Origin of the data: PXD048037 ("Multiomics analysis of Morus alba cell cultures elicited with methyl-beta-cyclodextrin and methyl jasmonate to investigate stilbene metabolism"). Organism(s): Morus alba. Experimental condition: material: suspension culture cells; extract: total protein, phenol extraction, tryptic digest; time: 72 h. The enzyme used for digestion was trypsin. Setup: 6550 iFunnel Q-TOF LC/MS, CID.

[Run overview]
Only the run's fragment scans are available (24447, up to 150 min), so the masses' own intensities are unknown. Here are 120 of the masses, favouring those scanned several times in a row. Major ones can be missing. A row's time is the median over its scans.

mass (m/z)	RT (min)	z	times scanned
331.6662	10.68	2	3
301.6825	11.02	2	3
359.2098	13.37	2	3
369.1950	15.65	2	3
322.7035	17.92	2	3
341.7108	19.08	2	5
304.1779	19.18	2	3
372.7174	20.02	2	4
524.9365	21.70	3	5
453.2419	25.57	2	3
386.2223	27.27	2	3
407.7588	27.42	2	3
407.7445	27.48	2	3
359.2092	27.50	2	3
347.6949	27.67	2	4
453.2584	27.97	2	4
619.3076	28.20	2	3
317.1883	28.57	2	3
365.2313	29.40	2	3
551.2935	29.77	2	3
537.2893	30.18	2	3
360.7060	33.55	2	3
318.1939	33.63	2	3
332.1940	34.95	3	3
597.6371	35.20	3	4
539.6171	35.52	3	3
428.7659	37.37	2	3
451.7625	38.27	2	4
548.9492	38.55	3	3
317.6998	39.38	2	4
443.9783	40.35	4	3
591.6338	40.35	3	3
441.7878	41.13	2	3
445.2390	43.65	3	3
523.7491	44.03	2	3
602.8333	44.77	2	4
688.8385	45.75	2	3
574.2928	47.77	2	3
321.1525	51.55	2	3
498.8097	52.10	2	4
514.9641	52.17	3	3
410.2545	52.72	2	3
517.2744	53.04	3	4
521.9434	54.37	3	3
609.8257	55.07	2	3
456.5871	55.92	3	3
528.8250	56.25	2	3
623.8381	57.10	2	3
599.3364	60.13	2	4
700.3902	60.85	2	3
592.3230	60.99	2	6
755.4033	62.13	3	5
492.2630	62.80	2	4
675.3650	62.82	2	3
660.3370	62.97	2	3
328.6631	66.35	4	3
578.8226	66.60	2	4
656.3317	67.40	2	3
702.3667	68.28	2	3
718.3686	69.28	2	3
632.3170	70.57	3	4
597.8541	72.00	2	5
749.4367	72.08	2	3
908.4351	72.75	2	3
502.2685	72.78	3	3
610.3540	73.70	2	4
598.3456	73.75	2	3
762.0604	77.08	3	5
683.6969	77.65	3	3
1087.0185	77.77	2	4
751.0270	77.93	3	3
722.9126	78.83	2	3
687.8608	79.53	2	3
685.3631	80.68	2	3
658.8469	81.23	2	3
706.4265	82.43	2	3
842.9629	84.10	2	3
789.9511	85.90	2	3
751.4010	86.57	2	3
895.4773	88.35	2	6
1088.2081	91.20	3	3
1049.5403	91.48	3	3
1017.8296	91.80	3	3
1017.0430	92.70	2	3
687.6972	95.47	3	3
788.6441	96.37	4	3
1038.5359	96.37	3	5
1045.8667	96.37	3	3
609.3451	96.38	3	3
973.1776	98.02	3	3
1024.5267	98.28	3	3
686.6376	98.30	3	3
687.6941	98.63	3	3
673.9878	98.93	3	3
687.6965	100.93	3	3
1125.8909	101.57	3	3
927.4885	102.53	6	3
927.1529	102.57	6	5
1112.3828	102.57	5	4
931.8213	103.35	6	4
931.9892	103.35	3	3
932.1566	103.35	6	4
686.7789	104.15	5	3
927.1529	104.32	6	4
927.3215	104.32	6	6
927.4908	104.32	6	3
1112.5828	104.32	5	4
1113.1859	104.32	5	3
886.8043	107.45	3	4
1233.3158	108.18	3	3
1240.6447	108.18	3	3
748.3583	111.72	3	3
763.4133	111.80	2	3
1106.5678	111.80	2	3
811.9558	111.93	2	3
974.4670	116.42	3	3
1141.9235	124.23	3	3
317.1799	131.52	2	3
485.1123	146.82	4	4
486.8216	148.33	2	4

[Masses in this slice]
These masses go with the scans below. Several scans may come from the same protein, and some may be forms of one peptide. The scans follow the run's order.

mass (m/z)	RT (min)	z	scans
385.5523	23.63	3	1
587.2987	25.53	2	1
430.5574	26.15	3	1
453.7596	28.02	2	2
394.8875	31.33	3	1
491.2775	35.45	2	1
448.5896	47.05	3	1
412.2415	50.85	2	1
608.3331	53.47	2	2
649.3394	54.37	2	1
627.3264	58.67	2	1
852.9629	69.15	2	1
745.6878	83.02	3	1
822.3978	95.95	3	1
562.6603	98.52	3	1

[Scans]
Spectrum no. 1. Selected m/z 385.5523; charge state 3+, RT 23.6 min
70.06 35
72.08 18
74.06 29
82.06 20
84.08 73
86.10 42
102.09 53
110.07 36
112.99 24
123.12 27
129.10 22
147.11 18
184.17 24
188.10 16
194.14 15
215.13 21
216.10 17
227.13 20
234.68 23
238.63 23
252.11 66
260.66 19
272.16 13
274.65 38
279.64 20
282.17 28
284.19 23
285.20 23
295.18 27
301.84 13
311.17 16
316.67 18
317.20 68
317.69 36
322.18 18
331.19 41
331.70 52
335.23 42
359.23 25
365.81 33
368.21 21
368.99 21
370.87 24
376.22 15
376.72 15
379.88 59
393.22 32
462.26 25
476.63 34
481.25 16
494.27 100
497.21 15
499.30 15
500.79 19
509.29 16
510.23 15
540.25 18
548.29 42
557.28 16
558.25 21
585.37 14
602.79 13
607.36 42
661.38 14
Peptide: HNKPAITAFR
Reliability: 0.99
Fragment matches:
y2 +FR 322.18
y3 +A 393.22
y4 +T 494.27
y5 +I 607.36
y9++ 509.29
b2 +HN 252.11
b5 +KPA 548.29
b5++ 274.65
b6 +I 661.38
b6++ 331.19
y4-H2O++ 238.63
y5-H2O++ 295.18
precursor-NH3+++ 379.88
imm P 70.06
imm L/I 86.10
imm H 110.07

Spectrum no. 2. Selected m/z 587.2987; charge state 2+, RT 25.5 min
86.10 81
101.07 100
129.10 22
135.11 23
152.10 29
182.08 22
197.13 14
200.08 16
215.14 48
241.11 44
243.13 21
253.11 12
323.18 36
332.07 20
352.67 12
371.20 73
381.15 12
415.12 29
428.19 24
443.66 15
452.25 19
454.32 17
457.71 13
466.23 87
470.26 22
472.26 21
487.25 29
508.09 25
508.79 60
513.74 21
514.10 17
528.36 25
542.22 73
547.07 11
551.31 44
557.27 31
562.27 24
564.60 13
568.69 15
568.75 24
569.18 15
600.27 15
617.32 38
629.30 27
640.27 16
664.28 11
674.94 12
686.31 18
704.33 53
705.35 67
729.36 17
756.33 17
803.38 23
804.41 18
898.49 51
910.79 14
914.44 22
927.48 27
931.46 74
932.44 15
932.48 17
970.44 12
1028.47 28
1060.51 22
Peptide: LEQVFSEHGK
Reliability: 0.95
Fragment matches:
y5 557.27
y6 +F 704.33
y6++ 352.67
y8 +QV 931.46
y8++ 466.23
y9 +E 1060.51
b2 +LE 243.13
b3 +Q 371.20
b4 +V 470.26
b5 +F 617.32
y1-H2O 129.10
y8-NH3 914.44
y8-NH3++ 457.71
b4-H2O 452.25
a2 215.14
imm L/I 86.10
imm Q 101.07

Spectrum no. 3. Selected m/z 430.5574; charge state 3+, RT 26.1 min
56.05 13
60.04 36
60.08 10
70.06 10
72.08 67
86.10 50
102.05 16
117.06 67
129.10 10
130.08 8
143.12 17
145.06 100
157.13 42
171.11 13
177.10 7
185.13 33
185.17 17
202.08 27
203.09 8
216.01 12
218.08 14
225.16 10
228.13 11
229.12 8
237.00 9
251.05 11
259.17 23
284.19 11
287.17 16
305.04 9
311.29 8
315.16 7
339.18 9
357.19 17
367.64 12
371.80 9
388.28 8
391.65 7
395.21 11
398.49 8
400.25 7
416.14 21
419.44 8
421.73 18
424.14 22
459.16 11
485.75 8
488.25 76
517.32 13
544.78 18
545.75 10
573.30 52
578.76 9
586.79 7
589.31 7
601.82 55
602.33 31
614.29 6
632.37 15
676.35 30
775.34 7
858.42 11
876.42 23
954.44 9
Peptide: SGGLVEDDEKLK
Reliability: 0.99
Fragment matches:
y4 517.32
y4++ 259.17
y5 +D 632.37
y7 +ED 876.42
y8++ +V 488.25
y9++ +L 544.78
y10++ +G 573.30
y11++ +G 601.82
b2 +SG 145.06
b3 +G 202.08
y1-H2O 129.10
y1-NH3 130.08
y7-H2O 858.42
a1 60.04
a2 117.06
GGL internal 228.13
VE internal 229.12
imm V 72.08
imm L/I 86.10
imm E 102.05

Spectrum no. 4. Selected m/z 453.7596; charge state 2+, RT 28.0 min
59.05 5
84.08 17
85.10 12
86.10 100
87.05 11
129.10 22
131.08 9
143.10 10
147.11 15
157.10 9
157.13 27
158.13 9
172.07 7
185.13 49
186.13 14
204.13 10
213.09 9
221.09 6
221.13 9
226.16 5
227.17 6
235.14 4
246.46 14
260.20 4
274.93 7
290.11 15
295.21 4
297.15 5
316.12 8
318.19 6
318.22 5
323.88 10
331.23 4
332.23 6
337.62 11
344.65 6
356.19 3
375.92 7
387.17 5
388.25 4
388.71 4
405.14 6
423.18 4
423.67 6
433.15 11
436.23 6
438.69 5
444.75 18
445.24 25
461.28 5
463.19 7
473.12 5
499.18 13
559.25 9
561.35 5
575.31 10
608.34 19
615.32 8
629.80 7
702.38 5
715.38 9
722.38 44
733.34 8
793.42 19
Peptide: LANGYGALK
Reliability: 0.90
Fragment matches:
y1 +K 147.11
y2 +L 260.20
y3 +A 331.23
y4 +G 388.25
y6 +GY 608.34
y7 +N 722.38
y8 +A 793.42
b2 +LA 185.13
b4 +NG 356.19
y1-H2O 129.10
y8-NH3++ 388.71
b6-NH3 559.25
a2 157.13
precursor-H2O++ 444.75
precursor-NH3++ 445.24
GY internal 221.09
imm K-NH3 84.08
imm L/I 86.10

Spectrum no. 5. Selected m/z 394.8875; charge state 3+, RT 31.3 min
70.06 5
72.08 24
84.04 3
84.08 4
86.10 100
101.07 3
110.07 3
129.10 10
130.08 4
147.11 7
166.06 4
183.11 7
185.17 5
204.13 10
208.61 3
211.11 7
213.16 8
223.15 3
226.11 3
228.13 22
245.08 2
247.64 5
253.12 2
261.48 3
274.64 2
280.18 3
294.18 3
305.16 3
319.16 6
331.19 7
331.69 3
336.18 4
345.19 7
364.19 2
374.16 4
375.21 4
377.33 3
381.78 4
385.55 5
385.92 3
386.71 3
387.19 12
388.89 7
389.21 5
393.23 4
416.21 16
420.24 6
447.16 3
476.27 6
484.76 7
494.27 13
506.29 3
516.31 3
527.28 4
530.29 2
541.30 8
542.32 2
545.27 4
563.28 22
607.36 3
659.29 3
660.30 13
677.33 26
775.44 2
Against scan 1, this peptide measures about 28.01 Da heavier. The peaks in common include that scan's y3, y4 and y5. Moved by the same mass, divided by the ion's charge: scan 1's b6++ to 345.19.
Peptide: [Formyl]-HNKPAITAFR
Reliability: 0.75
Could also be: something unlisted - 0.25
Fragment matches:
y3 +AFR 393.23
y4 +T 494.27
y4++ 247.64
y5 +I 607.36
y7 +PA 775.44
b1 +[Formyl]-H 166.06
b6++ 345.19
y2-NH3 305.16
y4-H2O 476.27
y6-NH3++ 331.19
b6-H2O++ 336.18
b7-H2O++ 386.71
b7-NH3++ 387.19
precursor-H2O+++ 388.89
precursor-NH3+++ 389.21
imm P 70.06
imm L/I 86.10
imm H 110.07

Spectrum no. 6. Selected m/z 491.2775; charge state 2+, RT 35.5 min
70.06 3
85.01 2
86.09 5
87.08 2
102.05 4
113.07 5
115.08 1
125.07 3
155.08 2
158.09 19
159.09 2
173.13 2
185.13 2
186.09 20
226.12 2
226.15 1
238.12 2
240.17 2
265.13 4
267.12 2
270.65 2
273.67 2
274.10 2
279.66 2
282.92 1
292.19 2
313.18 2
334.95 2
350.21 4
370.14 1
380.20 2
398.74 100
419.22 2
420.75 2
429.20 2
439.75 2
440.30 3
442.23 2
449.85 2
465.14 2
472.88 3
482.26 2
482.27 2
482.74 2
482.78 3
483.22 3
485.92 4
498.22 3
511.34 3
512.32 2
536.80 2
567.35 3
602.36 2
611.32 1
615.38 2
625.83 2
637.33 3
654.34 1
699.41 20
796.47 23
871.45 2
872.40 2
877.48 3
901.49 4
Peptide: NAPPNLSLR
Reliability: 0.90
Fragment matches:
y5 602.36
y6 +P 699.41
y6++ 350.21
y7 +P 796.47
y7++ 398.74
b2 +NA 186.09
b4 +PP 380.20
b3-H2O 265.13
a2 158.09
precursor-H2O++ 482.27
imm P 70.06
imm L/I 86.09

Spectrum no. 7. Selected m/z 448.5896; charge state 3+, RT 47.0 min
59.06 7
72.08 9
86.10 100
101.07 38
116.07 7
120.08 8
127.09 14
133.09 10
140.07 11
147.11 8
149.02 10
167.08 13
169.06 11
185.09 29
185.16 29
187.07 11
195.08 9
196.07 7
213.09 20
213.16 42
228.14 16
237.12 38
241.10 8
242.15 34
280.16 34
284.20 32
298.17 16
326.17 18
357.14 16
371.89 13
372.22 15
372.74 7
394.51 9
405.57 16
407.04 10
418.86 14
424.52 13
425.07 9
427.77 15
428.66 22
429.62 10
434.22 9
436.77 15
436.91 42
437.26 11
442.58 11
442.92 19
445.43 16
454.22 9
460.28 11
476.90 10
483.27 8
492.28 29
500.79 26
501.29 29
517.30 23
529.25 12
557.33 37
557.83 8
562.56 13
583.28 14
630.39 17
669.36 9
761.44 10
Peptide: ETLQEIIGQGKK
Reliability: 0.99
Fragment matches:
y1 +K 147.11
y5 517.30
y6 +I 630.39
y8++ +EI 436.77
y9++ +Q 500.79
y10++ +L 557.33
y10+++ 371.89
y11+++ +T 405.57
y9-NH3++ 492.28
b2-H2O 213.09
b3-H2O 326.17
b5-H2O 583.28
precursor-H2O+++ 442.58
precursor-NH3+++ 442.92
IIG internal 284.20
imm L/I 86.10
imm Q 101.07
y10+++ iso1 372.22

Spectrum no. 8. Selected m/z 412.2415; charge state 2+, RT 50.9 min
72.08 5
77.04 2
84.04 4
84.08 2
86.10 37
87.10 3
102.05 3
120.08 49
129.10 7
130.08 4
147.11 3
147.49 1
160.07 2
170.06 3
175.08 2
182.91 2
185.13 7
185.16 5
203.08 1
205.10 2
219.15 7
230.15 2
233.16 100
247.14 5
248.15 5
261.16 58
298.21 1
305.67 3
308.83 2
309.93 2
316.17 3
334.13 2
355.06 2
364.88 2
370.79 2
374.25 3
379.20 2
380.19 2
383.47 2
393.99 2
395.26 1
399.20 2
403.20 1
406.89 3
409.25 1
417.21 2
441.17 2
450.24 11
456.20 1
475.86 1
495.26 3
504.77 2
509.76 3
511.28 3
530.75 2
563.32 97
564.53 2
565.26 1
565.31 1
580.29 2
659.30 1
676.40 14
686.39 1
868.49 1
Peptide: FIIAMTK
Reliability: 0.98
Fragment matches:
y1 +K 147.11
y3 +MT 379.20
y4 +A 450.24
y5 +I 563.32
y6 +I 676.40
b2 +FI 261.16
b3 +I 374.25
y1-H2O 129.10
y1-NH3 130.08
y2-H2O 230.15
a2 233.16
IA internal 185.13
AM internal 203.08
IAM internal 316.17
IAMT internal 417.21
imm K-NH3 84.08
imm L/I 86.10
imm F 120.08
imm L/I iso1 87.10

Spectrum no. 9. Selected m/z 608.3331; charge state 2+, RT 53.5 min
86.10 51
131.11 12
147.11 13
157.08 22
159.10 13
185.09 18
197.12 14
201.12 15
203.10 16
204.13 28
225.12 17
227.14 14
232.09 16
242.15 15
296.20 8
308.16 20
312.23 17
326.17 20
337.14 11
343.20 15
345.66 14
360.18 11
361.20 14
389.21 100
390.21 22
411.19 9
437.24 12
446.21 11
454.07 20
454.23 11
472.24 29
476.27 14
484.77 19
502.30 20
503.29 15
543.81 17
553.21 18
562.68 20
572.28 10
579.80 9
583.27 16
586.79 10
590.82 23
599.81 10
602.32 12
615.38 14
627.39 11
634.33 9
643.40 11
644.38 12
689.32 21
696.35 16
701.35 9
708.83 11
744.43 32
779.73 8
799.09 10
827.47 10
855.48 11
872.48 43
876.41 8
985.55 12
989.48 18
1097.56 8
Compared with scan 7, the neutral mass is about 128.10 Da lighter. The peaks in common include that scan's y1. Moved by the same mass: that scan's y5 to 389.21 (y4 here), y6 to 502.30 (y5 here).
Peptide: ETLQEIIGQGK
Reliability: 0.99
Fragment matches:
y1 +K 147.11
y2 +G 204.13
y4 +GQ 389.21
y5 +I 502.30
y6 +I 615.38
y7 +E 744.43
y8 +Q 872.48
y10++ +TL 543.81
b4 472.24
y9-NH3++ 484.77
b3-H2O 326.17
b4-H2O 454.23
b5-H2O 583.27
b6-H2O 696.35
a2 203.10
precursor-NH3++ 599.81
LQ internal 242.15
TLQ internal 343.20
imm L/I 86.10

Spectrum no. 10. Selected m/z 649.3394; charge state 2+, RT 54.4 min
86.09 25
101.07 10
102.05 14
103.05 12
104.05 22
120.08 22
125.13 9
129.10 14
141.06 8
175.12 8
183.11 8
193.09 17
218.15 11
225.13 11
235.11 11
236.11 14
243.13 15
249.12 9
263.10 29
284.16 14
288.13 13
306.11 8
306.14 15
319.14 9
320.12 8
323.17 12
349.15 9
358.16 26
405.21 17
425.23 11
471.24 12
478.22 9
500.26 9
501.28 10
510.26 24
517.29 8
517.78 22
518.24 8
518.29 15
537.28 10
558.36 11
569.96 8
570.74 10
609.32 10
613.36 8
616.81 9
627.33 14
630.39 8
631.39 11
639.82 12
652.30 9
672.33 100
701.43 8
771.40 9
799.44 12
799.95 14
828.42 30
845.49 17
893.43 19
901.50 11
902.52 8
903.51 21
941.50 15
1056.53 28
Peptide: GTFVLQDSQFR
Reliability: 0.90
Fragment matches:
y1 +R 175.12
y4 +SQF 537.28
y5 +D 652.30
y7 +LQ 893.43
b3 +GTF 306.14
b4 +V 405.21
b5 +L 518.29
b2-H2O 141.06
b3-H2O 288.13
imm L/I 86.09
imm Q 101.07
imm F 120.08

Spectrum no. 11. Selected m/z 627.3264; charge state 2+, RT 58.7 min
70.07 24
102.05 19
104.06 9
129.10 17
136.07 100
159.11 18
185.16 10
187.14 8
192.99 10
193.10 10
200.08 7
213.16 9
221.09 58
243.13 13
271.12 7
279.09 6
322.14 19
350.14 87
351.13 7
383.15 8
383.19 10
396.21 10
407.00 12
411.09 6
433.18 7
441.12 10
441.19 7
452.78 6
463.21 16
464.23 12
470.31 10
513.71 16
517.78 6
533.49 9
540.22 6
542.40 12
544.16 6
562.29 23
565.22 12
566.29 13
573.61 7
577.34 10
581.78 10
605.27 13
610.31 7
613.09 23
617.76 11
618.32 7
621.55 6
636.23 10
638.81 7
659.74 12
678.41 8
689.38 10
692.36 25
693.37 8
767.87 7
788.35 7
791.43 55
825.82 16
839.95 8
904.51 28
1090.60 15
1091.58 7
Peptide: YGEIVDSVIMK
Reliability: 0.99
Fragment matches:
y5 577.34
y6 +D 692.36
y7 +V 791.43
y8 +I 904.51
y10 +GE 1090.60
b2 +YG 221.09
b3 +E 350.14
b4 +I 463.21
b5 +V 562.29
y1-H2O 129.10
a2 193.10
a3 322.14
precursor-H2O++ 618.32
IV-CO internal 185.16
IV internal 213.16
EI internal 243.13
imm E 102.05
imm M 104.06
imm Y 136.07

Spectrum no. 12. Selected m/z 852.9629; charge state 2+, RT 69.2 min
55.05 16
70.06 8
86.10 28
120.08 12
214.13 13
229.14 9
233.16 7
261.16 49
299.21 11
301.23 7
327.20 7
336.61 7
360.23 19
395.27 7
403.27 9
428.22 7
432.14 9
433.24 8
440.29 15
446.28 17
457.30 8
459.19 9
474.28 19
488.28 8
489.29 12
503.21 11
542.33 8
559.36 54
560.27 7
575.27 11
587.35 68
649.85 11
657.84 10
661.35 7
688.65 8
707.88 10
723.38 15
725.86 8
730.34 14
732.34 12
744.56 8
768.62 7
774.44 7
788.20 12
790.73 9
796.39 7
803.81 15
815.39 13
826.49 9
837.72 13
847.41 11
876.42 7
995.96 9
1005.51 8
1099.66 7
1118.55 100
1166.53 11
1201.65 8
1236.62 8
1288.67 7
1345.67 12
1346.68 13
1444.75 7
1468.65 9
Peptide: IFVGGIPSTVTEDELK
Reliability: 0.90
Fragment matches:
y10 1118.55
y12 +GI 1288.67
y13 +G 1345.67
y14 +V 1444.75
b2 +IF 261.16
b3 +V 360.23
b5 +GG 474.28
b6 +I 587.35
b12 1201.65
a2 233.16
a5 446.28
a6 559.36
VGGI internal 327.20
imm P 70.06
imm L/I 86.10
imm F 120.08
y13 iso1 1346.68

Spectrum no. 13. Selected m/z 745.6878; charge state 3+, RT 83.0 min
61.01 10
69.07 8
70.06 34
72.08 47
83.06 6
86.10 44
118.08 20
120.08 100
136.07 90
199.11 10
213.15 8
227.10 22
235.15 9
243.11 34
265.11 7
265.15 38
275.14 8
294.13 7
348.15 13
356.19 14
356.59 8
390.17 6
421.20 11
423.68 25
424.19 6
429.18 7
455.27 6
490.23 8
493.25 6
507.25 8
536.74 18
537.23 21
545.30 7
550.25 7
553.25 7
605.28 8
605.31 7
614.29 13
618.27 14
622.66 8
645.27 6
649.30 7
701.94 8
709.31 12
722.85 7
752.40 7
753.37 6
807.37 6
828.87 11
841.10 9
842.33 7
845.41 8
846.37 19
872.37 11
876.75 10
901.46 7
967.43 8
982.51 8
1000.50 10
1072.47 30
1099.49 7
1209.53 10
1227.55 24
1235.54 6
Peptide: INNLEVSMVYPEPWC[Carbamidomethyl]MPR
Reliability: 0.90
Fragment matches:
y6 846.37
y6++ 423.68
y8 +PE 1072.47
y8++ 536.74
y9 +Y 1235.54
y9++ 618.27
b4 455.27
b8 901.46
b9 +V 1000.50
b7-H2O 752.40
b7-NH3 753.37
b9-H2O 982.51
YPE internal 390.17
imm P 70.06
imm V 72.08
imm L/I 86.10
imm Y 136.07
y8++ iso1 537.23

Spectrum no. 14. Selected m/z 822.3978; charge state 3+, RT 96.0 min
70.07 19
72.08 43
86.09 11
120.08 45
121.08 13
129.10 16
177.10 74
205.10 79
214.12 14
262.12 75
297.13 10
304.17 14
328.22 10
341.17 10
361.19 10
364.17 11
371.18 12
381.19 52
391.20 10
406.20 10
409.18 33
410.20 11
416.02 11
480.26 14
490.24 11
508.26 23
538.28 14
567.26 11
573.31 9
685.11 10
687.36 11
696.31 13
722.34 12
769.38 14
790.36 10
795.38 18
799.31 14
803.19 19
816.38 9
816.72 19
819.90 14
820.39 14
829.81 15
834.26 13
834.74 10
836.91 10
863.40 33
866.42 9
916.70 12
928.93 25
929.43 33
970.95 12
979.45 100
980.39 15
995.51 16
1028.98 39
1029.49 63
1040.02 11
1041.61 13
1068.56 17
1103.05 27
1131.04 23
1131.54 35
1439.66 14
Peptide: GFGFVTMSTVEEADKAVEMFNR
Reliability: 0.90
Fragment matches:
y4 567.26
y5 +E 696.31
y6 +V 795.38
y7 +A 866.42
y13++ 769.38
y14++ +T 819.90
y15++ +S 863.40
y16++ +M 928.93
y17++ +T 979.45
y18++ +V 1028.98
y20++ +GF 1131.04
b2 +GF 205.10
b3 +G 262.12
b4 +F 409.18
b5 +V 508.26
y17-NH3++ 970.95
b5-H2O 490.24
b7-H2O 722.34
a2 177.10
a4 381.19
a5 480.26
precursor-H2O+++ 816.38
precursor-NH3+++ 816.72
GFV internal 304.17
imm V 72.08
imm F 120.08
y16++ iso1 929.43
y18++ iso1 1029.49
y20++ iso1 1131.54

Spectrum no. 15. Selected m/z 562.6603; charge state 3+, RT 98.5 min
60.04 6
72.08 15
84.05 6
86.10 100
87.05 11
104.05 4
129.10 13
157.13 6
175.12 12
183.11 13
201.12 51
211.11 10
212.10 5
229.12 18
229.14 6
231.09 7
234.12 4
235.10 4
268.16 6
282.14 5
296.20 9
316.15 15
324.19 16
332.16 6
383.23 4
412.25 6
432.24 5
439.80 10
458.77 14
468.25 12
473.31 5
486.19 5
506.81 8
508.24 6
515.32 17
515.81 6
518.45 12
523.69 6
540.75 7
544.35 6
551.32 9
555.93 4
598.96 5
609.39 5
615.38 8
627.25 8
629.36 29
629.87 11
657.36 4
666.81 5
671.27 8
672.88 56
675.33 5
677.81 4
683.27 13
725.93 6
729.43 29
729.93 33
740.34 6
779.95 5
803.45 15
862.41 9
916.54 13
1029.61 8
Peptide: EVLSDILLGMAAGLKR
Reliability: 0.99
Fragment matches:
y1 +R 175.12
y4 +GLK 473.31
y5 +A 544.35
y6 +A 615.38
y8 +GM 803.45
y9 +L 916.54
y9++ 458.77
y10 +L 1029.61
y10++ 515.32
y12++ +DI 629.36
y13++ +S 672.88
y14++ +L 729.43
b2 +EV 229.12
b6 657.36
b3-H2O 324.19
a2 201.12
LSD internal 316.15
imm S 60.04
imm V 72.08
imm L/I 86.10
imm M 104.05
y14++ iso1 729.93

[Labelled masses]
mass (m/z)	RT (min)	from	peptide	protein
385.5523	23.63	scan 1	HNKPAITAFR	Hsp70-binding protein 1 (W9RWP5)
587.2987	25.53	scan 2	LEQVFSEHGK	31 kDa ribonucleoprotein (W9RV57)
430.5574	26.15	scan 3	SGGLVEDDEKLK	Hsp70-binding protein 1 (W9RWP5)
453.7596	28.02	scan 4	LANGYGALK	Hsp70-binding protein 1 (W9RWP5)
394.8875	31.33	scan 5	[Formyl]-HNKPAITAFR (uncertain)	Hsp70-binding protein 1 (W9RWP5), if the peptide is right
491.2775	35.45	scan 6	NAPPNLSLR	Peroxidase (W9SM58)
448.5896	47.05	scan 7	ETLQEIIGQGKK	ATP synthase subunit O (W9QMG5)
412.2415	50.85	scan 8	FIIAMTK	Peroxidase (W9SM58)
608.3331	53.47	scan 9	ETLQEIIGQGK	ATP synthase subunit O (W9QMG5)
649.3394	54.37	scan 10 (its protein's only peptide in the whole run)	GTFVLQDSQFR	Trafficking protein particle complex subunit 6B (W9RSS2) (rests on one peptide)
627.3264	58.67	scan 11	YGEIVDSVIMK	Heterogeneous nuclear ribonucleoprotein 27C (W9S209)
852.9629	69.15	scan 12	IFVGGIPSTVTEDELK	Heterogeneous nuclear ribonucleoprotein 27C (W9S209)
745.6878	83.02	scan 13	INNLEVSMVYPEPWC[Carbamidomethyl]MPR	monodehydroascorbate reductase (NADH) (W9QI51)
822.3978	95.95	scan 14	GFGFVTMSTVEEADKAVEMFNR	31 kDa ribonucleoprotein (W9RV57)
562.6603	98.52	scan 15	EVLSDILLGMAAGLKR	EF-hand domain-containing protein (W9QG68)

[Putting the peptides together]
- Scans 1, 3 and 4: 3 peptides of Hsp70-binding protein 1 (L484_009458, W9RWP5, Morus notabilis). These scans cover residues 172-190 and 262-273 of its 397 residues. Scan 5 may belong here too.
- Scans 2 and 14: 2 peptides of 31 kDa ribonucleoprotein (L484_018949, W9RV57, Morus notabilis). These scans cover residues 183-204 and 251-260 of its 319 residues.
- Scans 6 and 8: 2 peptides of Peroxidase (L484_001961, W9SM58, Morus notabilis). These scans cover residues 100-108 and 303-309 of its 350 residues.
- Scans 7 and 9: 2 peptides of ATP synthase subunit O (L484_012522, W9QMG5, Morus notabilis). These scans cover residues 226-237 of its 285 residues.
- Scans 11 and 12: 2 peptides of Heterogeneous nuclear ribonucleoprotein 27C (L484_014869, W9S209, Morus notabilis). These scans cover residues 42-52 and 109-124 of its 352 residues.